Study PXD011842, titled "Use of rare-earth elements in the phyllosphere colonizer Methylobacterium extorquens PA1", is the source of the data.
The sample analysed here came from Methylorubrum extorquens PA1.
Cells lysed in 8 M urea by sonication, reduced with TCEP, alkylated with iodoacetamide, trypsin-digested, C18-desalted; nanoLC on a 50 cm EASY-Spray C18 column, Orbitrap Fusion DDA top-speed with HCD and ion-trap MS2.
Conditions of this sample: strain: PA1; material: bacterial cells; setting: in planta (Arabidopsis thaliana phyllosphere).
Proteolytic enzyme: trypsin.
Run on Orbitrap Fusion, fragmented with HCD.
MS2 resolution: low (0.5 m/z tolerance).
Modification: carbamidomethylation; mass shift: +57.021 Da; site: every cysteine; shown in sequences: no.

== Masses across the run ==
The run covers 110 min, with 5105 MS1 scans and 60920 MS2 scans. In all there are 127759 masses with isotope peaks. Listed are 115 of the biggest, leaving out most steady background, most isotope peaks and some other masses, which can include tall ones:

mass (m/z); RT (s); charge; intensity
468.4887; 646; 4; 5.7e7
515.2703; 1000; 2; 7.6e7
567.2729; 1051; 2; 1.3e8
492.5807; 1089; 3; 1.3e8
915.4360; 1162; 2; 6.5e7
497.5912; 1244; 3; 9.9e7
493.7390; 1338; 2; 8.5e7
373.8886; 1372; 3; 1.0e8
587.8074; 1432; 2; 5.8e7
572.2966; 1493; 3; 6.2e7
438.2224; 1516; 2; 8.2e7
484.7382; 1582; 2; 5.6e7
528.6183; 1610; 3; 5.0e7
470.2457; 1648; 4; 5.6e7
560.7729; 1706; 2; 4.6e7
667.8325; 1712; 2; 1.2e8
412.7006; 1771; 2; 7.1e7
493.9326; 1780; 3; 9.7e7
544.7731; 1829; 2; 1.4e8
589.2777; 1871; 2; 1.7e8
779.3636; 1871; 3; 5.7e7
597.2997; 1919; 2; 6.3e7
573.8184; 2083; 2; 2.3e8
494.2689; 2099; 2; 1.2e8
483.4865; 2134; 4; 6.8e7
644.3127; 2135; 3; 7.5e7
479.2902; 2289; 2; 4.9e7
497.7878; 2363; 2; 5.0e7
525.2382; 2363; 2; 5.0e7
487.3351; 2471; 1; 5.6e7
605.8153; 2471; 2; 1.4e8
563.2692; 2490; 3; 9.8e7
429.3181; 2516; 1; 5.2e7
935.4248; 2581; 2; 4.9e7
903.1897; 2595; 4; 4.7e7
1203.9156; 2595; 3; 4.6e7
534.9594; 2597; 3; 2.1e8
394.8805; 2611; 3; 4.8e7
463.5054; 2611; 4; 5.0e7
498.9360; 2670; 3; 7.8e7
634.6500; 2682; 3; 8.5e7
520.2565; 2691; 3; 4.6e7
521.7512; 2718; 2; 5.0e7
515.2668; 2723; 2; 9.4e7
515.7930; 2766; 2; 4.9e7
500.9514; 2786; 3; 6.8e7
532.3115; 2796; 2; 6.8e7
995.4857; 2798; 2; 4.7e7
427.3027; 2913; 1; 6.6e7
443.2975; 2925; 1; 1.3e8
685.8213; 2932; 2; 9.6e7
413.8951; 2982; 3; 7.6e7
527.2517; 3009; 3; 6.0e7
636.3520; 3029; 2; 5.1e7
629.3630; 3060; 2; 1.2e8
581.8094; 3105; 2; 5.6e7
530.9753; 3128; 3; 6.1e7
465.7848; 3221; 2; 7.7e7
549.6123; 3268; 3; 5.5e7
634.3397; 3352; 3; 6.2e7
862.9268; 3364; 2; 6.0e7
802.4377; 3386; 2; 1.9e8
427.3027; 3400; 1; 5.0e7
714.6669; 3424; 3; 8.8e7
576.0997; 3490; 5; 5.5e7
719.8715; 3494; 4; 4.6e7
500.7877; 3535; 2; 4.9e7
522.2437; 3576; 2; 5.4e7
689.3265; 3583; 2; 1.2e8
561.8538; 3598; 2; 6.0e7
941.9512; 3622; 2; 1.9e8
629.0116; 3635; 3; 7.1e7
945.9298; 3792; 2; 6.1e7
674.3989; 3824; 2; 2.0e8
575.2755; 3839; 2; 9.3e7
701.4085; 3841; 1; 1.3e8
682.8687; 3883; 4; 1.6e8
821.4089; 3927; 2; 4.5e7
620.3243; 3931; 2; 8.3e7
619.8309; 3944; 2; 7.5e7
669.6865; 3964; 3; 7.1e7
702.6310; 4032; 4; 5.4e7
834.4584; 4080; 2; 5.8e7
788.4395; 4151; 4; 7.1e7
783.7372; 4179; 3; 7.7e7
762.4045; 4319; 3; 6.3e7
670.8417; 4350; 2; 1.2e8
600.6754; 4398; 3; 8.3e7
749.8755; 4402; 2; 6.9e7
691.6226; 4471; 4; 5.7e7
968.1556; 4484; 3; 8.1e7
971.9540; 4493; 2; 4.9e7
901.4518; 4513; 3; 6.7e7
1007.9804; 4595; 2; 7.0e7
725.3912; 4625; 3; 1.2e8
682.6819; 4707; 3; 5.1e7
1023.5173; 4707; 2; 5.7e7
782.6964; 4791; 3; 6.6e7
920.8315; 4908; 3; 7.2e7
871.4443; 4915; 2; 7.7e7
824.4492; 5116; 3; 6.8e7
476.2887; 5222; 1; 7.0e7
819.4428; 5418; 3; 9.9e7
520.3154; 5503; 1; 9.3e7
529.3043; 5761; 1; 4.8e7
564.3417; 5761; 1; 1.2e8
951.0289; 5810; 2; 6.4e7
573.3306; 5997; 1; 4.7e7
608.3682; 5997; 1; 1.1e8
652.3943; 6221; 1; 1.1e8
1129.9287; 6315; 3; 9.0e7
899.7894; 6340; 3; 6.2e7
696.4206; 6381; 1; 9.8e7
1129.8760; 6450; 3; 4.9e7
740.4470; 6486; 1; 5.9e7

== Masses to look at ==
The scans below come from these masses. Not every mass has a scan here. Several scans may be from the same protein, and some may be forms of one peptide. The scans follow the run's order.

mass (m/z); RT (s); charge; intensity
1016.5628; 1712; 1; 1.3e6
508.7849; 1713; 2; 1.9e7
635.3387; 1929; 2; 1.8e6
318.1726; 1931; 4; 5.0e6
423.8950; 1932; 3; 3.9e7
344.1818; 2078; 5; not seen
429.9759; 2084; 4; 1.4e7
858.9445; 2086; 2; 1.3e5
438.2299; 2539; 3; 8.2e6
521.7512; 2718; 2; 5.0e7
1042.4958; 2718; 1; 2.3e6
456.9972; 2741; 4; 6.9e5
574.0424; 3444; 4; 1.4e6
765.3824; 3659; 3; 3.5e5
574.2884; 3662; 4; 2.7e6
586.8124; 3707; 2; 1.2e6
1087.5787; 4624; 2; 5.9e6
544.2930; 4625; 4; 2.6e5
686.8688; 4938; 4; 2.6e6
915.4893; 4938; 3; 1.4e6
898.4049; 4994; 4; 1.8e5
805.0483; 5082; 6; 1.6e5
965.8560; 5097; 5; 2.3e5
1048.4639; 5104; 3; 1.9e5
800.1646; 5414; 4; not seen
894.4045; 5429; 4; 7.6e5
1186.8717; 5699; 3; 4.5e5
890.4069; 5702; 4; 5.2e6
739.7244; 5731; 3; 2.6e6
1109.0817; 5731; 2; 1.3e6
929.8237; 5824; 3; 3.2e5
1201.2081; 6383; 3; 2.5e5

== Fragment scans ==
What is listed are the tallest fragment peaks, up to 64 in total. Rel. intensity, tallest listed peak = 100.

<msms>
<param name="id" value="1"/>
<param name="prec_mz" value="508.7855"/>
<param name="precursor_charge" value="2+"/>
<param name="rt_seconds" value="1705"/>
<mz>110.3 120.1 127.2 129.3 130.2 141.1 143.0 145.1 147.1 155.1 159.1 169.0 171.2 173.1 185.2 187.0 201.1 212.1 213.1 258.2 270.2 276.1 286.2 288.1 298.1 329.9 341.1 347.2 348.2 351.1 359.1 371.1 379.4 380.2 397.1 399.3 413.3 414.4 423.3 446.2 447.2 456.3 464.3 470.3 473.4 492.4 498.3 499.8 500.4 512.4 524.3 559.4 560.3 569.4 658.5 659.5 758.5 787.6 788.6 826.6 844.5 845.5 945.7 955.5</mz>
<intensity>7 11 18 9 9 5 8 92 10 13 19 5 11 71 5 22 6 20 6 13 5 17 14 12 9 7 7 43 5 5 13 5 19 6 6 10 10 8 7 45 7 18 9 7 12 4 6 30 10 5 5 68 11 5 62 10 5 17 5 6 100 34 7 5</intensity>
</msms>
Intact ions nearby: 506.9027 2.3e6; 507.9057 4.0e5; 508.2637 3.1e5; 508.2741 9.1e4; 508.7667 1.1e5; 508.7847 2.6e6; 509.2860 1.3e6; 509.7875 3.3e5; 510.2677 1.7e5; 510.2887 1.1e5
Assignments: 147.1 = y1 +K, 276.1 = y2 +E, 347.2 = y3 +A, 446.2 = y4 +V, 559.4 = y5 +L, 658.5 = y6 +V, 329.9 = y6^2+, 844.5 = y8 +GE, 473.4 = y9^2+ +T, 173.1 = b2 +AT, 359.1 = b4 +GE, 258.2 = y2-H2O, 826.6 = y8-H2O, 464.3 = y9-H2O^2+, 155.1 = b2-H2O, 212.1 = b3-H2O, 341.1 = b4-H2O, 145.1 = a2, 499.8 = prec-H2O^2+, 447.2 = y4 isotope, 560.3 = y5 isotope, 659.5 = y6 isotope, 845.5 = y8 isotope
Possible sequences:
1. ATGEVLVAEK - high, 99%
Protein: Putative PQQ-linked dehydrogenase (TK0001_4166, A0A2N9ATZ4, Methylorubrum extorquens)

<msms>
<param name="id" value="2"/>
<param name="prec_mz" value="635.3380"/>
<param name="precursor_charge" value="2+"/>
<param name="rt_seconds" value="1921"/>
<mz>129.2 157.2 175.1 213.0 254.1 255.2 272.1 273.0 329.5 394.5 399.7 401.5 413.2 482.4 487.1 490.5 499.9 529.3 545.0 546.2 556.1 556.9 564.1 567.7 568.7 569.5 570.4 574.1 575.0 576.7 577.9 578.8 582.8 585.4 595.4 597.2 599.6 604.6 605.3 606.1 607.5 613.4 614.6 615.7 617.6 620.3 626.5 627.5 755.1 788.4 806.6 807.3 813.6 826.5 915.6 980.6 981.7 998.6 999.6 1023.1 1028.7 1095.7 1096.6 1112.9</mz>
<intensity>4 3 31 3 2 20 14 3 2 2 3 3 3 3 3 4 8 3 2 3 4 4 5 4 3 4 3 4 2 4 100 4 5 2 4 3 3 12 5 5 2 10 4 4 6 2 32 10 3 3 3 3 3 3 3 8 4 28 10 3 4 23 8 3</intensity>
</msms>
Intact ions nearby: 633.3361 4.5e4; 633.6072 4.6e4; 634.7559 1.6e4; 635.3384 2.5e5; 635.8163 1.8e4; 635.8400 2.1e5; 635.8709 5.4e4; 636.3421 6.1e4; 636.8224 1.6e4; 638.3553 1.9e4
Assignments: 175.1 = y1 +R, 788.4 = y6, 998.6 = y8 +PL, 499.9 = y8^2+, 577.9 = y9^2+ +R, 272.1 = b2 +DR, 482.4 = b4 +PL, 595.4 = b5 +L, 1095.7 = b9, 157.2 = y1-H2O, 254.1 = b2-H2O, 255.2 = b2-NH3, 626.5 = prec-H2O^2+, 999.6 = y8 isotope, 1096.6 = b9 isotope
Possible sequences:
1. DRPLLTHFDR - high, 99%
Protein: Putative PQQ-linked dehydrogenase (TK0001_4166, A0A2N9ATZ4, Methylorubrum extorquens)

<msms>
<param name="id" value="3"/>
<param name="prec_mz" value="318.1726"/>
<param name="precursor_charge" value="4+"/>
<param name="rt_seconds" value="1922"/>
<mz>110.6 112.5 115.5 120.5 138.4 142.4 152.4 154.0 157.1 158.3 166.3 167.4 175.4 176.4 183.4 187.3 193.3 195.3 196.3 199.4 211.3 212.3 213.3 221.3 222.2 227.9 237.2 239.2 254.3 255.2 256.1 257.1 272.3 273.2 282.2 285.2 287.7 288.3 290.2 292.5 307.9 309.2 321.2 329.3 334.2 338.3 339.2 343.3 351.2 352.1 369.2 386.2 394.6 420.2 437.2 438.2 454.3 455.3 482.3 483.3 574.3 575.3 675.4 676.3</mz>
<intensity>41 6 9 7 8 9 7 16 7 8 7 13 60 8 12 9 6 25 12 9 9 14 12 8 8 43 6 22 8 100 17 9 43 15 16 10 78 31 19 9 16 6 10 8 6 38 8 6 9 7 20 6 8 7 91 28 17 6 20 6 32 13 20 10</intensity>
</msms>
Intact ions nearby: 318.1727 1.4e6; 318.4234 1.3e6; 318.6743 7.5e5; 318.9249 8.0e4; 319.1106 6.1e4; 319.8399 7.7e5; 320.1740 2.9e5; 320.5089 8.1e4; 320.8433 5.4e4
Assignments: 290.2 = y2 +DR, 437.2 = y3 +F, 574.3 = y4 +H, 287.7 = y4^2+, 675.4 = y5 +T, 338.3 = y5^2+, 272.3 = b2 +DR, 369.2 = b3 +P, 482.3 = b4 +L, 157.1 = y1-H2O, 420.2 = y3-NH3, 255.2 = b2-NH3, 351.2 = b3-H2O, 454.3 = a4, 438.2 = y3 isotope, 483.3 = b4 isotope, 575.3 = y4 isotope, 676.3 = y5 isotope
Possible sequences:
1. DRPLLTHFDR - high, 99%
Protein: Putative PQQ-linked dehydrogenase (TK0001_4166, A0A2N9ATZ4, Methylorubrum extorquens)

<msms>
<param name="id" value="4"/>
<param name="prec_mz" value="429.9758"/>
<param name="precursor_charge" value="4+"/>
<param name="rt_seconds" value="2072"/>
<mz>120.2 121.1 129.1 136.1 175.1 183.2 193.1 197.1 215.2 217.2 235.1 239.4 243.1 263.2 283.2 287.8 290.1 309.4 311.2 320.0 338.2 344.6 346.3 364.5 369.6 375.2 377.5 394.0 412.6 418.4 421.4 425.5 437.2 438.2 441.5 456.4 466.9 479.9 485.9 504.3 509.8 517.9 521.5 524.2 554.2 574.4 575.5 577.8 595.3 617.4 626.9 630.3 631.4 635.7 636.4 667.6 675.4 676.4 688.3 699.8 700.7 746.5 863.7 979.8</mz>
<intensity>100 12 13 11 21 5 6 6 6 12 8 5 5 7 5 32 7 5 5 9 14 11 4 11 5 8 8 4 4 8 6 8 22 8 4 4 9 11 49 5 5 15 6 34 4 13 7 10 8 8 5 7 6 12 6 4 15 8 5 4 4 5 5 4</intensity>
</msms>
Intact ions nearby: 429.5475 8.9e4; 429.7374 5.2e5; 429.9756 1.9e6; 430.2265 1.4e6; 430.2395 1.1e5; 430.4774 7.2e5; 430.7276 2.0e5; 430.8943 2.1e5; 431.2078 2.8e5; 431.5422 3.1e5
Relative to scan 3, the neutral mass is about 447.21 Da heavier. Recurring here: that scan's y2, y3, y4, y4^2+, y5 and y5^2+.
Assignments: 175.1 = y1 +R, 290.1 = y2 +D, 437.2 = y3 +F, 574.4 = y4 +H, 287.8 = y4^2+, 675.4 = y5 +T, 338.2 = y5^2+, 577.8 = y9^2+, 635.7 = y10^2+ +D, 466.9 = y11^3+ +K, 485.9 = y12^3+ +G, 524.2 = y13^3+ +D, 263.2 = b2 +FD, 320.0 = b3 +G, 235.1 = a2, 425.5 = prec-H2O^4+, 120.2 = immonium F, 438.2 = y3 isotope, 676.4 = y5 isotope
Possible sequences:
1. FDGKDRPLLTHFDR - high, 99%
Protein: Putative PQQ-linked dehydrogenase (TK0001_4166, A0A2N9ATZ4, Methylorubrum extorquens)

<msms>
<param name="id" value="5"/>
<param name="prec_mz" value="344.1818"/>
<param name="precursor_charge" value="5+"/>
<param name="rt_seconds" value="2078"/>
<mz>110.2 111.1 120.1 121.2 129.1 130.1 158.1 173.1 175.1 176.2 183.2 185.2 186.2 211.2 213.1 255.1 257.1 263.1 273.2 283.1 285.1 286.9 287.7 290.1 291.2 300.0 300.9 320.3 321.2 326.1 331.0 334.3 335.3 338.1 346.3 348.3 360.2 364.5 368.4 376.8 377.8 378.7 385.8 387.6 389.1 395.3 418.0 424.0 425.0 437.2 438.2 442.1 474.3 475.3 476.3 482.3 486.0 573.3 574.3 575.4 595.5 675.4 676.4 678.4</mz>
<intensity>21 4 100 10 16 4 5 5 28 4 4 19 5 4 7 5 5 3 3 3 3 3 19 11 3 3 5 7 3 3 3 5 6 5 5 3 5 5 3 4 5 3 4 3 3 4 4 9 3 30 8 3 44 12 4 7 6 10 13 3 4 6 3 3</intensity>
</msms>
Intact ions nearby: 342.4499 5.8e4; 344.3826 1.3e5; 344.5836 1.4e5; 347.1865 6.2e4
The same neutral mass as scan 4, in a different charge state and at about the same time. Recurring here: that scan's b2, y1, y2, y3, y4, y4^2+ and y5.
Assignments: 175.1 = y1 +R, 290.1 = y2 +D, 437.2 = y3 +F, 574.3 = y4 +H, 287.7 = y4^2+, 675.4 = y5 +T, 424.0 = y10^3+, 263.1 = b2 +FD, 110.2 = immonium H, 120.1 = immonium F, 438.2 = y3 isotope, 575.4 = y4 isotope, 676.4 = y5 isotope
Possible sequences:
1. FDGKDRPLLTHFDR - high, 99%
Protein: Putative PQQ-linked dehydrogenase (TK0001_4166, A0A2N9ATZ4, Methylorubrum extorquens)

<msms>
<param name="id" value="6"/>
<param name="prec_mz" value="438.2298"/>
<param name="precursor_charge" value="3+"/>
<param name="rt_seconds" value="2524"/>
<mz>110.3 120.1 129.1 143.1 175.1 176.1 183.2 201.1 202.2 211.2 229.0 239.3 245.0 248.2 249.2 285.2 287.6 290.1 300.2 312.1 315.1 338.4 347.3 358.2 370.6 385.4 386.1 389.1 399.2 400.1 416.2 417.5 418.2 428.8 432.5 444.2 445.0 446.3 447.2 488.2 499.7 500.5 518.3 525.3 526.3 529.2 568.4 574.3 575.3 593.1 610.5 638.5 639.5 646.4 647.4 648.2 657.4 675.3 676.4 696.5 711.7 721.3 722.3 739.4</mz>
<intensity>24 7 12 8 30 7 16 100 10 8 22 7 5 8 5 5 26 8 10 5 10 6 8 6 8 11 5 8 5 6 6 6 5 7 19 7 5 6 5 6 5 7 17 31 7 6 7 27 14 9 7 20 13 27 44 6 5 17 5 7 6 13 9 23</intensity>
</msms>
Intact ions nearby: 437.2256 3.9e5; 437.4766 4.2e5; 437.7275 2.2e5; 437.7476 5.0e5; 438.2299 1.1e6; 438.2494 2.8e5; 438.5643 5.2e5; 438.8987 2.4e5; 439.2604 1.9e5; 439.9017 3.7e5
Against scan 2, the neutral mass is about 43.01 Da heavier. The peaks in common include scan 2's y1 and y8^2+. Shifted by that mass: scan 2's b2 to 315.1, b4 to 525.3, b5 to 638.5.
Assignments: 175.1 = y1 +R, 290.1 = y2 +D, 574.3 = y4 +HF, 675.3 = y5 +T, 499.7 = y8^2+ +PLL, 315.1 = b2 +(+43.01)-DR, 525.3 = b4 +PL, 638.5 = b5 +L, 739.4 = b6 +T, 370.6 = b6^2+, 432.5 = prec-H2O^3+, 120.1 = immonium F, 526.3 = b4 isotope, 676.4 = y5 isotope
Possible sequences:
1. (+43.01)-DRPLLTHFDR - low, 60%
2. none of these - low, 40%
Protein: Putative PQQ-linked dehydrogenase (TK0001_4166, A0A2N9ATZ4, Methylorubrum extorquens), if the peptide is right

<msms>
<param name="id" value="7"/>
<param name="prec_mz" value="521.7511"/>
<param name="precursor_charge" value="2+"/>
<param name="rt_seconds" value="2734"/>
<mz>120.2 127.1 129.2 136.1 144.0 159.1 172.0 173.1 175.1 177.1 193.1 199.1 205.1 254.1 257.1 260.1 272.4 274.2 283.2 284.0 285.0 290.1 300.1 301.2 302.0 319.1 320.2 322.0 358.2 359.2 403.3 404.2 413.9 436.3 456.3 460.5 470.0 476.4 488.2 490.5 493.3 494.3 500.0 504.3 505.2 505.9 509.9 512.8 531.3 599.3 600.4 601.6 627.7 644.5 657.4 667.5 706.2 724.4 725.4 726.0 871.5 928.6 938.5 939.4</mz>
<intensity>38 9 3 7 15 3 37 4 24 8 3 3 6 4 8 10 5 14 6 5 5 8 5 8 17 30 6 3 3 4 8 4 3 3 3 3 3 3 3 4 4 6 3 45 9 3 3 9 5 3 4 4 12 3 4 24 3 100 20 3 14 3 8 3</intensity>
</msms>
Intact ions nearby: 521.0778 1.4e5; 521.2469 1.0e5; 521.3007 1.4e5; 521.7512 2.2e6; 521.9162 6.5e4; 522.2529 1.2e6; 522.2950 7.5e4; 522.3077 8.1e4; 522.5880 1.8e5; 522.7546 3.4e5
Assignments: 175.1 = y1 +R, 290.1 = y2 +D, 403.3 = y3 +L, 504.3 = y4 +T, 667.5 = y5 +Y, 724.4 = y6 +G, 871.5 = y7 +F, 436.3 = y7^2+, 928.6 = y8 +G, 172.0 = b2 +NG, 319.1 = b3 +F, 301.2 = b3-H2O, 302.0 = b3-NH3, 358.2 = b4-H2O, 359.2 = b4-NH3, 144.0 = a2, 512.8 = prec-H2O^2+, 120.2 = immonium F, 136.1 = immonium Y, 505.2 = y4 isotope, 725.4 = y6 isotope
Possible sequences:
1. NGFGYTLDR - high, 99%
Protein: Putative PQQ-linked dehydrogenase (TK0001_4166, A0A2N9ATZ4, Methylorubrum extorquens)

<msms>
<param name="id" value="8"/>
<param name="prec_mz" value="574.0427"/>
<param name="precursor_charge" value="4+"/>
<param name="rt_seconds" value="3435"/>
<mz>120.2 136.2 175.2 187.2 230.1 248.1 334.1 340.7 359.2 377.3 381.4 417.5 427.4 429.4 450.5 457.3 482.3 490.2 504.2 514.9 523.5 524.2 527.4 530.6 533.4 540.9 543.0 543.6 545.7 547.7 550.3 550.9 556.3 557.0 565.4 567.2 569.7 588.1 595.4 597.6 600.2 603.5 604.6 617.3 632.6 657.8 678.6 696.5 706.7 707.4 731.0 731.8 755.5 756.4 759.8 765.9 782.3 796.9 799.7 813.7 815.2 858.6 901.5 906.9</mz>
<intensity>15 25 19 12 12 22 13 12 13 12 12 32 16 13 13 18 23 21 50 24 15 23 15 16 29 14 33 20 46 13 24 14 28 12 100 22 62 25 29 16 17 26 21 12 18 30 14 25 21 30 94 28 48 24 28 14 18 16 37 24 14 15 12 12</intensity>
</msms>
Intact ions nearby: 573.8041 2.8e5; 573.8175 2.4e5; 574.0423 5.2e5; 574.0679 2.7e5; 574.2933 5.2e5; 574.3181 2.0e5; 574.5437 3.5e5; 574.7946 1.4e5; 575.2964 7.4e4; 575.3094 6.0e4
Compared with scan 2, this peptide measures about 1023.48 Da heavier. Shared peaks include scan 2's b4, b5 and y1.
Assignments: 175.2 = y1 +R, 504.2 = y4 +TLD, 600.2 = y10^2+, 731.0 = y12^2+ +FD, 799.7 = y13^2+ +H, 482.3 = b4, 595.4 = b5 +L, 696.5 = b6 +T, 417.5 = b7^2+ +H, 543.0 = b14^3+, 707.4 = b18^3+ or y6-NH3, 569.7 = prec-H2O^4+, 120.2 = immonium F, 136.2 = immonium Y
Possible sequences:
1. DRPLLTHFDRNGFGYTLDR - high, 99%
Protein: Putative PQQ-linked dehydrogenase (TK0001_4166, A0A2N9ATZ4, Methylorubrum extorquens)

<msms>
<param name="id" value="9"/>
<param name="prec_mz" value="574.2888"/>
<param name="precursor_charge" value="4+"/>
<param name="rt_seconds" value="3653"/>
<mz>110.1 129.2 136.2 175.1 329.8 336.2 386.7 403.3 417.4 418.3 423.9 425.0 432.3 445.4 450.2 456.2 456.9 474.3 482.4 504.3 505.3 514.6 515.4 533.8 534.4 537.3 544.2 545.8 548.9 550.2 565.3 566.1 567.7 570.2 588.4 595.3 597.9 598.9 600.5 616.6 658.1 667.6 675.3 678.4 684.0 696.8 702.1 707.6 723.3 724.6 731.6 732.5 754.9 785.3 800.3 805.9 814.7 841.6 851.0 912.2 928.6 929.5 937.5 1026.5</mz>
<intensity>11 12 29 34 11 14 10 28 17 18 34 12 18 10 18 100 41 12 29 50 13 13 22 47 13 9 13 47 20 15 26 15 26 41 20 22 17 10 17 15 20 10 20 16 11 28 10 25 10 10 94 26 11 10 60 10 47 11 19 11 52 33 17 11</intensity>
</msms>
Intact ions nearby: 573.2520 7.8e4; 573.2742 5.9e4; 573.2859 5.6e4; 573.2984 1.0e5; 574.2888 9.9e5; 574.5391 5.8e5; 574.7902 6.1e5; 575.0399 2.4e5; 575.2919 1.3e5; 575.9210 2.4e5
Compared with scan 8, the neutral mass is about 0.98 Da heavier. Recurring here: scan 8's b4, b5, b7^2+, y1, y4 and y10^2+.
Assignments: 175.1 = y1 +R, 403.3 = y3 +LD, 504.3 = y4 +T, 667.6 = y5 +Y, 724.6 = y6 +G, 928.6 = y8 +GF, 600.5 = y10^2+ +RN(+0.98), 658.1 = y11^2+ +D, 731.6 = y12^2+ +F, 800.3 = y13^2+ +H, 533.8 = y13^3+, 482.4 = b4, 595.3 = b5 +L, 417.4 = b7^2+ +TH, 684.0 = b11^2+, 814.7 = b14^2+ +GFG, 570.2 = prec-H2O^4+, 110.1 = immonium H, 136.2 = immonium Y, 505.3 = y4 isotope, 929.5 = y8 isotope
Possible sequences:
1. DRPLLTHFDRN(+0.98)GFGYTLDR - fairly high, 95%
Protein: Putative PQQ-linked dehydrogenase (TK0001_4166, A0A2N9ATZ4, Methylorubrum extorquens)

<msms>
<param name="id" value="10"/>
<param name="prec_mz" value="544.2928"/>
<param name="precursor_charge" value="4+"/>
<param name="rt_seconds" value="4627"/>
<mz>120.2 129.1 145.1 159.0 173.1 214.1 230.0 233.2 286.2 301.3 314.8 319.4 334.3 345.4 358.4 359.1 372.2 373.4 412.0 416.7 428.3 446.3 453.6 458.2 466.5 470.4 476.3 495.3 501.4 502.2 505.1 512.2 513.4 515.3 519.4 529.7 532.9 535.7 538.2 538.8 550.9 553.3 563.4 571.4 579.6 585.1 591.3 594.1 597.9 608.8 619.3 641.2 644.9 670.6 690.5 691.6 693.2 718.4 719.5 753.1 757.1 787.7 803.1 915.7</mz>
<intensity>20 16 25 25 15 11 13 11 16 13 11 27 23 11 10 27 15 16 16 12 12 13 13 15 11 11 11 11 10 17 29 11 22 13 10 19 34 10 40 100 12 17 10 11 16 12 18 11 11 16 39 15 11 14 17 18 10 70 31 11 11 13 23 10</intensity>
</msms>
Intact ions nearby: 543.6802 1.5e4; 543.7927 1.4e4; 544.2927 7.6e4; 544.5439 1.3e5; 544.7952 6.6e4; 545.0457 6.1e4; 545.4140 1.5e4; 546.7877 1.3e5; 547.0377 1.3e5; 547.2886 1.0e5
Assignments: 319.4 = y3 +ATK, 505.1 = y4 +W, 619.3 = y5 +N, 718.4 = y6 +V, 753.1 = y13^2+, 173.1 = b2 +AT, 230.0 = b3 +G, 359.1 = b4 +E, 458.2 = b5 +V, 571.4 = b6 +L, 129.1 = y1-H2O, 553.3 = b6-H2O, 145.1 = a2, 670.6 = b7 or b13-H2O^2+, 120.2 = immonium F, 159.0 = immonium W, 719.5 = y6 isotope
Possible sequences:
1. ATGEVLVAEKFDPVVNWATK - high, 99%
Protein: Putative PQQ-linked dehydrogenase (TK0001_4166, A0A2N9ATZ4, Methylorubrum extorquens)

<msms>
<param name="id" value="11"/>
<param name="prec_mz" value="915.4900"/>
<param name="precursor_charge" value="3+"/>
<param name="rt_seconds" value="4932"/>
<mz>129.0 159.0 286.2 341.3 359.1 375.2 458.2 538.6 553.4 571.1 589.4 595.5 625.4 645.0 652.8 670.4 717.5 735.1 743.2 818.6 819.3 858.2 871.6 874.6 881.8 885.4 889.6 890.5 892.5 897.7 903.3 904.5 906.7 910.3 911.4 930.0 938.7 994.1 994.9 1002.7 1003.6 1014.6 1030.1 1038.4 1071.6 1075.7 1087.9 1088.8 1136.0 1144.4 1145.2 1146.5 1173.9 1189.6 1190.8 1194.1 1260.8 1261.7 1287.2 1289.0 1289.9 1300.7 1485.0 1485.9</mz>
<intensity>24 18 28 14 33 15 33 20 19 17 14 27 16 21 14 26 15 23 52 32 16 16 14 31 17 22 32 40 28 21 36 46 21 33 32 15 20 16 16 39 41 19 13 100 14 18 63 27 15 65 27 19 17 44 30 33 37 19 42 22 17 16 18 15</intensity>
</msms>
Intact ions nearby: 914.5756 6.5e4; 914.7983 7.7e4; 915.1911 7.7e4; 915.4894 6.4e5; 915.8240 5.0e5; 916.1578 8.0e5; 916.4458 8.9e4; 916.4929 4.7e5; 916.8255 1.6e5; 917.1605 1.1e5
Compared with scan 10, this peptide measures about 570.31 Da heavier. Recurring here: scan 10's b4 and b5. Shifted by that mass, divided by the ion's charge: scan 10's y3 to 889.6 (y8 here), y4 to 1075.7 (y9 here), y5 to 1189.6 (y10 here), y13^2+ to 1038.4 (y18^2+ here).
Assignments: 375.2 = y3 +LDK, 589.4 = y5 +VD, 717.5 = y6 +K, 818.6 = y7 +T, 889.6 = y8 +A, 1075.7 = y9 +W, 538.6 = y9^2+, 1189.6 = y10 +N, 595.5 = y10^2+, 645.0 = y11^2+ +V, 1485.0 = y13 +PV, 743.2 = y13^2+, 1002.7 = y17^2+, 1038.4 = y18^2+ +A, 1087.9 = y19^2+ +V, 1144.4 = y20^2+ +L, 1194.1 = y21^2+ +V, 359.1 = b4, 458.2 = b5 +V, 670.4 = b7 +LV, 1260.8 = b12, 1014.6 = b19^2+, 871.6 = y8-H2O, 341.3 = b4-H2O, 553.4 = b6-H2O, 159.0 = immonium W, 1190.8 = y10 isotope, 1261.7 = b12 isotope, 1485.9 = y13 isotope
Possible sequences:
1. ATGEVLVAEKFDPVVNWATKVDLDK - high, 99%
Protein: Putative PQQ-linked dehydrogenase (TK0001_4166, A0A2N9ATZ4, Methylorubrum extorquens)

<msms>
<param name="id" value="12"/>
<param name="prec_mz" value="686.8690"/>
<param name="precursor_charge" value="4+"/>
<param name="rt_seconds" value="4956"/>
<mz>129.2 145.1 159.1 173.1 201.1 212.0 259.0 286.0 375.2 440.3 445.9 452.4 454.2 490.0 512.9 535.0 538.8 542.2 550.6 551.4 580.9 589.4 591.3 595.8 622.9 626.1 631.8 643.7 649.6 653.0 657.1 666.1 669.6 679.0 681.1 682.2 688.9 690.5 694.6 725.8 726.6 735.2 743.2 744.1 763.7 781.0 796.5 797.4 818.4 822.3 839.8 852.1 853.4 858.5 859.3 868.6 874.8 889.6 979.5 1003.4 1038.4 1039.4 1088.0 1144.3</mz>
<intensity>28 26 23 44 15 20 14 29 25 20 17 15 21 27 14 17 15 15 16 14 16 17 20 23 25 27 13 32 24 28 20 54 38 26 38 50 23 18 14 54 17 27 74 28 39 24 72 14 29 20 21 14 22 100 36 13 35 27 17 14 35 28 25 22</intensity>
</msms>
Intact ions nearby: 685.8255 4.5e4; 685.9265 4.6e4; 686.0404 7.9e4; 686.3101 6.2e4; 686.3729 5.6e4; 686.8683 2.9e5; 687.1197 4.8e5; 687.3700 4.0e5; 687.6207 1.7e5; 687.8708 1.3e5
Same neutral mass as scan 11, in a different charge state and at about the same time. The peaks in common include that scan's y3, y5, y7, y8, y13^2+, y18^2+, y19^2+ and y20^2+.
Assignments: 375.2 = y3 +LDK, 589.4 = y5 +VD, 818.4 = y7 +TK, 889.6 = y8 +A, 694.6 = y12^2+, 743.2 = y13^2+ +P, 1038.4 = y18^2+, 1088.0 = y19^2+ +V, 725.8 = y19^3+, 1144.3 = y20^2+ +L, 796.5 = y21^3+ +V, 858.5 = y23^3+ +GE, 173.1 = b2 +AT, 212.0 = b3-H2O, 145.1 = a2, 159.1 = immonium W
Possible sequences:
1. ATGEVLVAEKFDPVVNWATKVDLDK - high, 99%
Protein: Putative PQQ-linked dehydrogenase (TK0001_4166, A0A2N9ATZ4, Methylorubrum extorquens)

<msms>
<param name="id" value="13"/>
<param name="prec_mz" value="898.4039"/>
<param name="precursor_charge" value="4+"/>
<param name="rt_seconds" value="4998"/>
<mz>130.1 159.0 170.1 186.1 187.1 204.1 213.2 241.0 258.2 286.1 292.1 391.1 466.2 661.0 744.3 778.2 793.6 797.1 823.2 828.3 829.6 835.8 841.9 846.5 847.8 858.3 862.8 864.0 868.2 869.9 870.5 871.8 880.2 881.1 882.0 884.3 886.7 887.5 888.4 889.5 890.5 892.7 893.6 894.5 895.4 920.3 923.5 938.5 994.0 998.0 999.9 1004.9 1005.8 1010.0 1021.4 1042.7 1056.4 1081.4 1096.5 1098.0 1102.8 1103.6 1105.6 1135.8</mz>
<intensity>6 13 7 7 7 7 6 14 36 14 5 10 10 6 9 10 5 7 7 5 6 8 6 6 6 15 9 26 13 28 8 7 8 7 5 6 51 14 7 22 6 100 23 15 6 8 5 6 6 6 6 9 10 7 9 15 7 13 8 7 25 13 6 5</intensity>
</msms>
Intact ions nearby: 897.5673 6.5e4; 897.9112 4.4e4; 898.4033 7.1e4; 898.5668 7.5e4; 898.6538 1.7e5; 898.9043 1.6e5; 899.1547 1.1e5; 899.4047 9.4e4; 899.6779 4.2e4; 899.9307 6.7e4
Assignments: 204.1 = y2 +GK, 466.2 = y4 +FD, 938.5 = y8, 778.2 = y13^2+, 862.8 = y15^2+ +GI, 994.0 = y17^2+ +FD, 1005.8 = y25^3+, 1102.8 = y27^3+ +YQ, 286.1 = b2 +WV, 130.1 = y1-NH3, 186.1 = y2-H2O, 187.1 = y2-NH3, 258.2 = a2, 159.0 = immonium W
Possible sequences:
1. WVYQM(+15.99)TPHDEWDFDGINEM(+15.99)ILTDQKFDGK - fairly high, 90%
Protein: Putative PQQ-linked dehydrogenase (TK0001_4166, A0A2N9ATZ4, Methylorubrum extorquens)

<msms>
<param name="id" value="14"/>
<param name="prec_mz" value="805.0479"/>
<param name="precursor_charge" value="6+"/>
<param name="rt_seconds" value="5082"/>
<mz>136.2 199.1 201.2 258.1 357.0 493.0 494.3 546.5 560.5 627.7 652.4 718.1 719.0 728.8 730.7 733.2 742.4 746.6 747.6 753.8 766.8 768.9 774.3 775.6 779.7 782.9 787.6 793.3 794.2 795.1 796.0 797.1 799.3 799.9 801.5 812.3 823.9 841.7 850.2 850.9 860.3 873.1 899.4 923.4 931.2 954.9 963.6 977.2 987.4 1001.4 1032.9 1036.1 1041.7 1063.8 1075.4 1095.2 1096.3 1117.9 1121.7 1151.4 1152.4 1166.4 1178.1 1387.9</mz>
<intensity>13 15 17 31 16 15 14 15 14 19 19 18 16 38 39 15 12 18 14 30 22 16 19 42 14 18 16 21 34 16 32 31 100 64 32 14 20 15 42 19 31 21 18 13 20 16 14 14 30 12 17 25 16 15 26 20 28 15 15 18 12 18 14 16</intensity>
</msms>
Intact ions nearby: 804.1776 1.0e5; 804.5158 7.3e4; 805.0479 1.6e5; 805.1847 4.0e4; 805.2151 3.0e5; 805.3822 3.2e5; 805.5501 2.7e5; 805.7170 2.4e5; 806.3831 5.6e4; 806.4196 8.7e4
Assignments: 1095.2 = y18^2+, 1151.4 = y19^2+ +L, 652.4 = b10^2+, 258.1 = a2, 987.4 = y25^3+ or y16^2+, 136.2 = immonium Y
Possible sequences:
1. WVYQM(+15.99)TPHDEWDFDGINEMILTDQKFDGKDRPLLTHFDR - very low, 35%
2. WVYQMTPHDEWDFDGINEM(+15.99)ILTDQKFDGKDRPLLTHFDR - very low, 25%
3. none of these - low, 40%
Protein: Putative PQQ-linked dehydrogenase (TK0001_4166, A0A2N9ATZ4, Methylorubrum extorquens), if the peptide is right

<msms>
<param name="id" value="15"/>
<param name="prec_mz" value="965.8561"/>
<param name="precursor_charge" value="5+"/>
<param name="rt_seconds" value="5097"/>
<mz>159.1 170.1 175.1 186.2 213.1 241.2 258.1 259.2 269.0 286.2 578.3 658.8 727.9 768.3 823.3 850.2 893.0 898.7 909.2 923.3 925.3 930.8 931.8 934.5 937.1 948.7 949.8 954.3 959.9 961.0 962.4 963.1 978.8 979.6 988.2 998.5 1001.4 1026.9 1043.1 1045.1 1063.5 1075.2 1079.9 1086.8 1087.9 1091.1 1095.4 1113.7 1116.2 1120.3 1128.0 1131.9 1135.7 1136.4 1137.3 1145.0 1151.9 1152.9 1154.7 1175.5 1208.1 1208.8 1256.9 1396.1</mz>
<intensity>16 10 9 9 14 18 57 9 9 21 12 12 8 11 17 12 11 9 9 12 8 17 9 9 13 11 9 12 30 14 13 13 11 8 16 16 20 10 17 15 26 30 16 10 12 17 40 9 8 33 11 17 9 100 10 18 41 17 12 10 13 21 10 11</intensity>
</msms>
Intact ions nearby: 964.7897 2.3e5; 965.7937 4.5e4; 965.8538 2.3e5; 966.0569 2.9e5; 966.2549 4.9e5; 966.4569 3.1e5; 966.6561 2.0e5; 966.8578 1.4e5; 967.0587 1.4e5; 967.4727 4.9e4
Assignments: 175.1 = y1 +R, 998.5 = y8, 1154.7 = y9 +R, 727.9 = y12^2+ +GKD, 923.3 = y15^2+ +KFD, 1095.4 = y18^2+ +TDQ, 1151.9 = y19^2+ +L, 768.3 = y19^3+, 1208.1 = y20^2+ +I, 930.8 = y23^3+ +NEM, 286.2 = b2 +WV, 258.1 = a2, 159.1 = immonium W
Possible sequences:
1. WVYQM(+15.99)TPHDEWDFDGINEMILTDQKFDGKDRPLLTHFDR - low, 55%
2. WVYQMTPHDEWDFDGINEM(+15.99)ILTDQKFDGKDRPLLTHFDR - very low, 35%
Protein: Putative PQQ-linked dehydrogenase (TK0001_4166, A0A2N9ATZ4, Methylorubrum extorquens)

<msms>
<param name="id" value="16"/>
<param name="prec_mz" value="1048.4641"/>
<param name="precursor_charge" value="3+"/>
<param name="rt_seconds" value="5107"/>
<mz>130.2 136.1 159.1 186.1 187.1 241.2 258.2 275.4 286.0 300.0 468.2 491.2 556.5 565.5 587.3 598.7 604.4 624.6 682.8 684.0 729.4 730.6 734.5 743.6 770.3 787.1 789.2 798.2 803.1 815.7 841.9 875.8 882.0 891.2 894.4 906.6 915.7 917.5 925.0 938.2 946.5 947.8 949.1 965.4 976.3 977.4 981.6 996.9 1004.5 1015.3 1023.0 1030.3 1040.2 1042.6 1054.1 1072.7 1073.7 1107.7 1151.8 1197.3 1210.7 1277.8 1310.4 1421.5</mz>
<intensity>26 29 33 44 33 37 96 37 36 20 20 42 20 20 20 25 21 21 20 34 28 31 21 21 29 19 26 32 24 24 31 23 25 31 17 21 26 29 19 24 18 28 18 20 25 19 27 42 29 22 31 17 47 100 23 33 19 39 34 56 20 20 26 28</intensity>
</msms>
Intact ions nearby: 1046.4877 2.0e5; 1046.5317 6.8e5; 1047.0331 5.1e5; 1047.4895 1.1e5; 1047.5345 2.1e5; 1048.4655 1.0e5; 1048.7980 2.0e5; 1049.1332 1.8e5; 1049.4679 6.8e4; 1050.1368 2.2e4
Compared with scan 13, this peptide measures about 447.22 Da lighter. Recurring here: that scan's b2. Moved by the same mass, divided by the ion's charge: that scan's y8 to 491.2 (y4 here), y17^2+ to 770.3 (y13^2+ here).
Assignments: 275.4 = y2 +QK, 491.2 = y4 +TD, 604.4 = y5 +L, 1107.7 = y9, 1277.8 = y11 +GI, 770.3 = y13^2+ +FD, 1210.7 = y20^2+, 286.0 = b2 +WV, 803.1 = b12^2+, 130.2 = y1-NH3, 587.3 = y5-NH3, 925.0 = b14-H2O^2+, 258.2 = a2, 894.4 = a7, 1042.6 = prec-H2O^3+, 136.1 = immonium Y, 159.1 = immonium W
Possible sequences:
1. WVYQM(+15.99)TPHDEWDFDGINEM(+15.99)ILTDQK - medium, 65%
2. WVYQMTPHDEWDYDGINEM(+15.99)ILTDQK - very low, 25%
Protein: Putative PQQ-linked dehydrogenase (TK0001_4166, A0A2N9ATZ4, Methylorubrum extorquens), if the peptide is right

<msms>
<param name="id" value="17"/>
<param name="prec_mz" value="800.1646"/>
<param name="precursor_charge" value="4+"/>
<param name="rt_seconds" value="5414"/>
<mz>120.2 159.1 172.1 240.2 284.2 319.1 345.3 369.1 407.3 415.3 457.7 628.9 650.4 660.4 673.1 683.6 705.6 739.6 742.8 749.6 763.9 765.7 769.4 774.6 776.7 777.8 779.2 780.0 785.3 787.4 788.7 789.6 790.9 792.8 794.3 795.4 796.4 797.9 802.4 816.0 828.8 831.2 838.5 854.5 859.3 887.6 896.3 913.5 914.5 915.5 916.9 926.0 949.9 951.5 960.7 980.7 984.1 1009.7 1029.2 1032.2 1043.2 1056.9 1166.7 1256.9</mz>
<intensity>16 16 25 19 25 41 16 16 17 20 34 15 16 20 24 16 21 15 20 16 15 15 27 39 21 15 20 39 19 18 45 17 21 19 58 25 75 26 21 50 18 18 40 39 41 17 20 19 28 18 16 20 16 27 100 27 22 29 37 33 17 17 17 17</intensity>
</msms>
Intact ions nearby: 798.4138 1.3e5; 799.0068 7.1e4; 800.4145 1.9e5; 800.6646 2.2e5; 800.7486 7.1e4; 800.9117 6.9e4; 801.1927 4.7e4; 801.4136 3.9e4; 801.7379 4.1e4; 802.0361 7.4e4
Assignments: 914.5 = y8, 457.7 = y8^2+, 802.4 = y14^2+, 859.3 = y15^2+ +L, 816.0 = y22^3+, 1009.7 = y27^3+, 172.1 = b2 +NG, 797.9 = b15^2+, 838.5 = b16-H2O^2+, 319.1 = y3 or b3, 960.7 = y26^3+ or b26^3+, 159.1 = immonium W, 915.5 = y8 isotope
Possible sequences:
1. NGFGYTLDRATGEVLVAEKFDPVVNWATK - fairly high, 90%
Protein: Putative PQQ-linked dehydrogenase (TK0001_4166, A0A2N9ATZ4, Methylorubrum extorquens)

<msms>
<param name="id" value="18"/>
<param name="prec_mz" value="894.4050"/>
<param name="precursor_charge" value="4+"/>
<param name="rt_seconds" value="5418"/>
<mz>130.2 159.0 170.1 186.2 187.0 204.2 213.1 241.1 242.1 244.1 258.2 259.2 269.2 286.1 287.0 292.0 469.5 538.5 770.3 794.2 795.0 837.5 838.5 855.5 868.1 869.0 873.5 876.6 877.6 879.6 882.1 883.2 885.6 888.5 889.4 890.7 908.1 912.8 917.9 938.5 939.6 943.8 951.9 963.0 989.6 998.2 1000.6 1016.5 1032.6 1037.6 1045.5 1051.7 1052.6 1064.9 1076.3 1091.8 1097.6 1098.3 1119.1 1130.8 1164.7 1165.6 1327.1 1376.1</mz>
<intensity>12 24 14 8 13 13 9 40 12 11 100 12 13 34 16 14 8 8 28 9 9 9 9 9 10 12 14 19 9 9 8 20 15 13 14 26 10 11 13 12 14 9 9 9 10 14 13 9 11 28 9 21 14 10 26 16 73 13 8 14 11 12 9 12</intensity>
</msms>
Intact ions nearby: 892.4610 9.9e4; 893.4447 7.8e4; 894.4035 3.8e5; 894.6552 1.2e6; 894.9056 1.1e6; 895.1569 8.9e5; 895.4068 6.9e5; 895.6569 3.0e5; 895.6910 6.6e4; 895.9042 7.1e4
Against scan 13, this peptide measures about 16.00 Da lighter. The peaks in common include that scan's b2, y2 and y8. Shifted by that mass, divided by the ion's charge: that scan's y27^3+ to 1097.6.
Assignments: 204.2 = y2 +GK, 837.5 = y7, 938.5 = y8 +T, 1051.7 = y9 +L, 1164.7 = y10 +I, 912.8 = y16^2+, 1327.1 = y22^2+, 1376.1 = y23^2+ +P, 1097.6 = y27^3+, 286.1 = b2 +WV, 876.6 = b13^2+, 1076.3 = b17^2+, 130.2 = y1-NH3, 186.2 = y2-H2O, 258.2 = a2, 159.0 = immonium W, 1052.6 = y9 isotope
Possible sequences:
1. WVYQM(+15.99)TPHDEWDFDGINEMILTDQKFDGK - medium, 75%
2. WVYQMTPHDEWDFDGINEM(+15.99)ILTDQKFDGK - very low, 15%
Protein: Putative PQQ-linked dehydrogenase (TK0001_4166, A0A2N9ATZ4, Methylorubrum extorquens)

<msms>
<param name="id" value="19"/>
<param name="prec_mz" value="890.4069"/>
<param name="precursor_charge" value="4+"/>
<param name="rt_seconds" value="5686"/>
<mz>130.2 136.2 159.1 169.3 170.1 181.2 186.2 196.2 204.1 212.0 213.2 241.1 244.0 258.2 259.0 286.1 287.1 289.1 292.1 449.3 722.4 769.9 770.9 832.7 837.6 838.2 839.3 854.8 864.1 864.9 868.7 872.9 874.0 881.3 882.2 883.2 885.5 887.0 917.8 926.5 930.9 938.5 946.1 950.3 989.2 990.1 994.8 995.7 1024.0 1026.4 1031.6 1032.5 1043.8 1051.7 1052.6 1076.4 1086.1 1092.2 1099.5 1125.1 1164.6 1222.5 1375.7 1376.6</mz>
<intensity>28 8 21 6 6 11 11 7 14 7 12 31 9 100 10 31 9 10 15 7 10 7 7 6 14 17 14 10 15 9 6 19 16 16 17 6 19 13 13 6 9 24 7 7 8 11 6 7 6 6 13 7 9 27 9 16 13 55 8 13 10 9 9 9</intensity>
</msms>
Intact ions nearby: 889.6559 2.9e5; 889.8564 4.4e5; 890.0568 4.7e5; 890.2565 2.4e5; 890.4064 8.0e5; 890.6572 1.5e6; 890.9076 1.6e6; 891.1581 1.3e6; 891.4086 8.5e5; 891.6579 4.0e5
Against scan 13, the neutral mass is about 31.99 Da lighter. The peaks in common include scan 13's b2, y2 and y8. Shifted by that mass, divided by the ion's charge: that scan's y27^3+ to 1092.2.
Assignments: 204.1 = y2 +GK, 722.4 = y6, 837.6 = y7 +D, 938.5 = y8 +T, 1051.7 = y9 +L, 1164.6 = y10 +I, 769.9 = y13^2+ +NEM, 854.8 = y15^2+ +GI, 1043.8 = y18^2+ +DFD, 1375.7 = y23^2+, 1092.2 = y27^3+, 1125.1 = y28^3+ +V, 286.1 = b2 +WV, 449.3 = b3 +Y, 868.7 = b13^2+, 130.2 = y1-NH3, 186.2 = y2-H2O, 1026.4 = b8-NH3, 258.2 = a2, 136.2 = immonium Y, 159.1 = immonium W, 1052.6 = y9 isotope
Possible sequences:
1. WVYQMTPHDEWDFDGINEMILTDQKFDGK - high, 99%
Protein: Putative PQQ-linked dehydrogenase (TK0001_4166, A0A2N9ATZ4, Methylorubrum extorquens)

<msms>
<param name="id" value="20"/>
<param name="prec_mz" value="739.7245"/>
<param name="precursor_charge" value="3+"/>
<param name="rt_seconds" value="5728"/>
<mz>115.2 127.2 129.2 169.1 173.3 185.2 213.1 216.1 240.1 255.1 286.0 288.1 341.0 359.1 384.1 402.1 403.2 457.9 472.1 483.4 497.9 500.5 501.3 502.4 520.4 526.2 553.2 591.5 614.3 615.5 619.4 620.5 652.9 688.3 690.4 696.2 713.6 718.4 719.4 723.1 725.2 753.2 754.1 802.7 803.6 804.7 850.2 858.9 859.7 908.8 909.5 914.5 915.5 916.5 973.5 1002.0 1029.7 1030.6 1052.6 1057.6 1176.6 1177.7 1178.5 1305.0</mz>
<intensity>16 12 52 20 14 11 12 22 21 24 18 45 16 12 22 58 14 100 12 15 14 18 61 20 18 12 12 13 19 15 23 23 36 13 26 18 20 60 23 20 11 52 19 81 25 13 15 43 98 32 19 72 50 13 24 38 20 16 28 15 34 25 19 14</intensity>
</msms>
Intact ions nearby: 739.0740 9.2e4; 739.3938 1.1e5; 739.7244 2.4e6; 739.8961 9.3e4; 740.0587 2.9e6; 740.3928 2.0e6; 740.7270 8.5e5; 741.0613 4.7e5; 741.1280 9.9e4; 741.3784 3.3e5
Compared with scan 10, this peptide measures about 43.01 Da heavier. Recurring here: that scan's y5, y6 and y13^2+. Shifted by that mass: that scan's b2 to 216.1, b4 to 402.1, b5 to 501.3, b6 to 614.3.
Assignments: 619.4 = y5, 718.4 = y6 +V, 914.5 = y8 +PV, 457.9 = y8^2+, 1029.7 = y9 +D, 1176.6 = y10 +F, 652.9 = y11^2+ +K, 753.2 = y13^2+ +AE, 802.7 = y14^2+ +V, 858.9 = y15^2+ +L, 908.8 = y16^2+ +V, 1002.0 = y18^2+ +GE, 115.2 = b1 +(+43.01)-A, 216.1 = b2 +T, 402.1 = b4 +GE, 501.3 = b5 +V, 614.3 = b6 +L, 129.2 = y1-H2O, 255.1 = b3-H2O, 384.1 = b4-H2O, 403.2 = b4 isotope, 502.4 = b5 isotope, 719.4 = y6 isotope, 915.5 = y8 isotope, 1030.6 = y9 isotope, 1177.7 = y10 isotope
Possible sequences:
1. (+43.01)-ATGEVLVAEKFDPVVNWATK - medium, 65%
2. none of these - very low, 35%
Protein: Putative PQQ-linked dehydrogenase (TK0001_4166, A0A2N9ATZ4, Methylorubrum extorquens), if the peptide is right

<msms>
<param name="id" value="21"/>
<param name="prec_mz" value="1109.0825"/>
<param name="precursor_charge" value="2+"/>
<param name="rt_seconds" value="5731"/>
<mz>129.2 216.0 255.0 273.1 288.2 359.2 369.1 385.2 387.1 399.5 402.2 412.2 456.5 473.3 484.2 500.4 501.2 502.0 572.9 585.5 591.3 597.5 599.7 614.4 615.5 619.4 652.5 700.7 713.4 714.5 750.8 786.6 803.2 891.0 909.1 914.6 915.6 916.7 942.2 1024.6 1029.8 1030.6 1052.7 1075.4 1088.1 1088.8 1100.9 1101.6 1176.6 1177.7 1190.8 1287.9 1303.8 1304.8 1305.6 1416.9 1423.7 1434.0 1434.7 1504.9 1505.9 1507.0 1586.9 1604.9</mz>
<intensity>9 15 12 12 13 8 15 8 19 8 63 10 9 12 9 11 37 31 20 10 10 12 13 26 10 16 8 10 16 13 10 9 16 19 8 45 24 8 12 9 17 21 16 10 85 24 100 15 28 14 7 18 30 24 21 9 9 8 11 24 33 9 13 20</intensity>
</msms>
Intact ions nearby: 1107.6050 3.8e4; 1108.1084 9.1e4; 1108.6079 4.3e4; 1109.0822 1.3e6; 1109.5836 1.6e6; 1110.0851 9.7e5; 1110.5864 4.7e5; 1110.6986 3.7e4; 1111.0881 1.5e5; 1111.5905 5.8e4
Against scan 10, this peptide measures about 43.01 Da heavier. Recurring here: that scan's y5. Shifted by that mass: scan 10's b3 to 273.1, b4 to 402.2, b5 to 501.2, b6 to 614.4.
Assignments: 619.4 = y5, 914.6 = y8 +PVV, 1176.6 = y10 +FD, 1434.0 = y12 +EK, 1504.9 = y13 +A, 273.1 = b3 +(+43.01)-ATG, 402.2 = b4 +E, 501.2 = b5 +V, 614.4 = b6 +L, 713.4 = b7 +V, 1303.8 = b12, 652.5 = b12^2+, 129.2 = y1-H2O, 1416.9 = y12-NH3, 1586.9 = y14-NH3, 385.2 = b4-NH3, 1024.6 = b10-NH3, 473.3 = a5, 615.5 = b6 isotope, 915.6 = y8 isotope, 1177.7 = y10 isotope
Possible sequences:
1. (+43.01)-ATGEVLVAEKFDPVVNWATK - fairly high, 85%
2. none of these - very low, 15%
Protein: Putative PQQ-linked dehydrogenase (TK0001_4166, A0A2N9ATZ4, Methylorubrum extorquens)

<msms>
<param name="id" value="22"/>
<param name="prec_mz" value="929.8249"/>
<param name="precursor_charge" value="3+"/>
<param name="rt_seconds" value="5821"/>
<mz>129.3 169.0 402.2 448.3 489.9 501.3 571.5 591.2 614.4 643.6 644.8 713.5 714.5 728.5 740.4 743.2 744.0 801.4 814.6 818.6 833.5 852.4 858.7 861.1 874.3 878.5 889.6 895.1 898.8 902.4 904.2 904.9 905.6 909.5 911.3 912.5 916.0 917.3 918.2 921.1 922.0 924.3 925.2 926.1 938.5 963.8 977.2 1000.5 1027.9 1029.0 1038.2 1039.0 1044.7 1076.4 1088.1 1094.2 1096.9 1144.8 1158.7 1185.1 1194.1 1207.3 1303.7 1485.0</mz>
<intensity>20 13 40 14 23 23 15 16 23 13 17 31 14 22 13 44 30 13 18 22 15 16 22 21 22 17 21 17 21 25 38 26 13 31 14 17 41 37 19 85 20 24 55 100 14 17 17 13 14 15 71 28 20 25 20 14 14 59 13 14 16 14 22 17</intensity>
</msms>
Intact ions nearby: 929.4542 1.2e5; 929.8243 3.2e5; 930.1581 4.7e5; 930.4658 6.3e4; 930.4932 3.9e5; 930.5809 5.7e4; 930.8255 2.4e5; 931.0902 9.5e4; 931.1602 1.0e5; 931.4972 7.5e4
Assignments: 818.6 = y7, 889.6 = y8 +A, 1485.0 = y13, 743.2 = y13^2+, 874.3 = y15^2+ +FD, 1038.2 = y18^2+ +AEK, 1088.1 = y19^2+ +V, 1194.1 = y21^2+ +VL, 402.2 = b4, 501.3 = b5 +V, 614.4 = b6 +L, 713.5 = b7 +V, 1303.7 = b12, 1207.3 = b22^2+, 571.5 = y5-H2O, 643.6 = b12-H2O^2+, 924.3 = prec-H2O^3+, 714.5 = b7 isotope
Possible sequences:
1. (+43.01)-ATGEVLVAEKFDPVVNWATKVDLDK - very low, 35%
2. none of these - medium, 65%
Protein: Putative PQQ-linked dehydrogenase (TK0001_4166, A0A2N9ATZ4, Methylorubrum extorquens), if the peptide is right

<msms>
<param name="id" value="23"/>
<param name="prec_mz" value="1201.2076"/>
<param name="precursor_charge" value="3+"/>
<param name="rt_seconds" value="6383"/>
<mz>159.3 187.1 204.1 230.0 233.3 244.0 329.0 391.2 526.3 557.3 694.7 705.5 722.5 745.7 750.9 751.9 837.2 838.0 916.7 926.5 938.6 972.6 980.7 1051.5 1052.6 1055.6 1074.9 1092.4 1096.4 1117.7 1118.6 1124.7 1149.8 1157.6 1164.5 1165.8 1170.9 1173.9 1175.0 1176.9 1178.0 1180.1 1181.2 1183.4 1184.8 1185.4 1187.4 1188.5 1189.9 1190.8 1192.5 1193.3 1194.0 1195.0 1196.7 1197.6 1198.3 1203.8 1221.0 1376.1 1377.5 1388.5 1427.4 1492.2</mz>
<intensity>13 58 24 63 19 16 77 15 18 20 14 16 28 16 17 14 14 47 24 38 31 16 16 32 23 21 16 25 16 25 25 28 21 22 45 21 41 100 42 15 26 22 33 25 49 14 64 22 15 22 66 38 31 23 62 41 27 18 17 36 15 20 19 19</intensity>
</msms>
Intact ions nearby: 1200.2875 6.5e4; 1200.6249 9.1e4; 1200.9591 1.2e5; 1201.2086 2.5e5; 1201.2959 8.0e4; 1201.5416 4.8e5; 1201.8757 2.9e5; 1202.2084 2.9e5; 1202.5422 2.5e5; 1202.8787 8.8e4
Assignments: 204.1 = y2 +GK, 722.5 = y6, 837.2 = y7 +D, 938.6 = y8 +T, 1051.5 = y9 +L, 526.3 = y9^2+, 1164.5 = y10 +I, 1376.1 = y23^2+, 1492.2 = y25^2+ +MT, 230.0 = b1 +(+43.01)-W, 329.0 = b2 +V, 1183.4 = b9-H2O, 159.3 = immonium W, 1052.6 = y9 isotope
Possible sequences:
1. (+43.01)-WVYQMTPHDEWDFDGINEMILTDQKFDGK - low, 40%
2. none of these - low, 60%
Protein: Putative PQQ-linked dehydrogenase (TK0001_4166, A0A2N9ATZ4, Methylorubrum extorquens), if the peptide is right

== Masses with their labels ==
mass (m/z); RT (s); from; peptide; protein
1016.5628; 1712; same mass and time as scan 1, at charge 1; ATGEVLVAEK; Putative PQQ-linked dehydrogenase (A0A2N9ATZ4)
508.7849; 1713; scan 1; ATGEVLVAEK; Putative PQQ-linked dehydrogenase (A0A2N9ATZ4)
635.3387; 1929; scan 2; DRPLLTHFDR; Putative PQQ-linked dehydrogenase (A0A2N9ATZ4)
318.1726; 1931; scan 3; DRPLLTHFDR; Putative PQQ-linked dehydrogenase (A0A2N9ATZ4)
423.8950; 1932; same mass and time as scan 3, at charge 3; DRPLLTHFDR; Putative PQQ-linked dehydrogenase (A0A2N9ATZ4)
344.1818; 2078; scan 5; FDGKDRPLLTHFDR; Putative PQQ-linked dehydrogenase (A0A2N9ATZ4)
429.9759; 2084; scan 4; FDGKDRPLLTHFDR; Putative PQQ-linked dehydrogenase (A0A2N9ATZ4)
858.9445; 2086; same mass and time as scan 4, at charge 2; FDGKDRPLLTHFDR; Putative PQQ-linked dehydrogenase (A0A2N9ATZ4)
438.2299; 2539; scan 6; (+43.01)-DRPLLTHFDR (uncertain); Putative PQQ-linked dehydrogenase (A0A2N9ATZ4), if the peptide is right
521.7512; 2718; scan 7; NGFGYTLDR; Putative PQQ-linked dehydrogenase (A0A2N9ATZ4)
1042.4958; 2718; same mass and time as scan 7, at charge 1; NGFGYTLDR; Putative PQQ-linked dehydrogenase (A0A2N9ATZ4)
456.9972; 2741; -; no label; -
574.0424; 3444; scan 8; DRPLLTHFDRNGFGYTLDR; Putative PQQ-linked dehydrogenase (A0A2N9ATZ4)
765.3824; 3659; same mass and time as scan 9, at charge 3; DRPLLTHFDRN(+0.98)GFGYTLDR; Putative PQQ-linked dehydrogenase (A0A2N9ATZ4)
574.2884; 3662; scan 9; DRPLLTHFDRN(+0.98)GFGYTLDR; Putative PQQ-linked dehydrogenase (A0A2N9ATZ4)
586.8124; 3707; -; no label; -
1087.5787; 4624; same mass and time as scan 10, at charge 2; ATGEVLVAEKFDPVVNWATK; Putative PQQ-linked dehydrogenase (A0A2N9ATZ4)
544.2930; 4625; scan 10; ATGEVLVAEKFDPVVNWATK; Putative PQQ-linked dehydrogenase (A0A2N9ATZ4)
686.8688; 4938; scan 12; ATGEVLVAEKFDPVVNWATKVDLDK; Putative PQQ-linked dehydrogenase (A0A2N9ATZ4)
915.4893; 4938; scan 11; ATGEVLVAEKFDPVVNWATKVDLDK; Putative PQQ-linked dehydrogenase (A0A2N9ATZ4)
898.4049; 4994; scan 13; WVYQM(+15.99)TPHDEWDFDGINEM(+15.99)ILTDQKFDGK; Putative PQQ-linked dehydrogenase (A0A2N9ATZ4)
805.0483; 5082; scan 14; WVYQM(+15.99)TPHDEWDFDGINEMILTDQKFDGKDRPLLTHFDR (only a guess); Putative PQQ-linked dehydrogenase (A0A2N9ATZ4), if the peptide is right
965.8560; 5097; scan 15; WVYQM(+15.99)TPHDEWDFDGINEMILTDQKFDGKDRPLLTHFDR (site uncertain); Putative PQQ-linked dehydrogenase (A0A2N9ATZ4)
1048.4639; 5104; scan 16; WVYQM(+15.99)TPHDEWDFDGINEM(+15.99)ILTDQK (uncertain); Putative PQQ-linked dehydrogenase (A0A2N9ATZ4), if the peptide is right
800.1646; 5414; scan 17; NGFGYTLDRATGEVLVAEKFDPVVNWATK; Putative PQQ-linked dehydrogenase (A0A2N9ATZ4)
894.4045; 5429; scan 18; WVYQM(+15.99)TPHDEWDFDGINEMILTDQKFDGK (site uncertain); Putative PQQ-linked dehydrogenase (A0A2N9ATZ4)
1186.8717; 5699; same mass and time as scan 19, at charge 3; WVYQMTPHDEWDFDGINEMILTDQKFDGK; Putative PQQ-linked dehydrogenase (A0A2N9ATZ4)
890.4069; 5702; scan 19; WVYQMTPHDEWDFDGINEMILTDQKFDGK; Putative PQQ-linked dehydrogenase (A0A2N9ATZ4)
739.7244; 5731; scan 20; (+43.01)-ATGEVLVAEKFDPVVNWATK (uncertain); Putative PQQ-linked dehydrogenase (A0A2N9ATZ4), if the peptide is right
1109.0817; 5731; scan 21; (+43.01)-ATGEVLVAEKFDPVVNWATK; Putative PQQ-linked dehydrogenase (A0A2N9ATZ4)
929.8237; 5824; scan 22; (+43.01)-ATGEVLVAEKFDPVVNWATKVDLDK (only a guess); Putative PQQ-linked dehydrogenase (A0A2N9ATZ4), if the peptide is right
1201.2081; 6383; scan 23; (+43.01)-WVYQMTPHDEWDFDGINEMILTDQKFDGK (only a guess); Putative PQQ-linked dehydrogenase (A0A2N9ATZ4), if the peptide is right

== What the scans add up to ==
- Scans 1, 2, 3, 4, 5, 7, 8, 9, 10, 11, 12, 13, 15, 17, 18, 19 and 21: 10 peptides of Putative PQQ-linked dehydrogenase (TK0001_4166, A0A2N9ATZ4, Methylorubrum extorquens). These scans cover residues 312-384 of its 606 residues. Scans 6, 14, 16, 20, 22 and 23 may belong here too.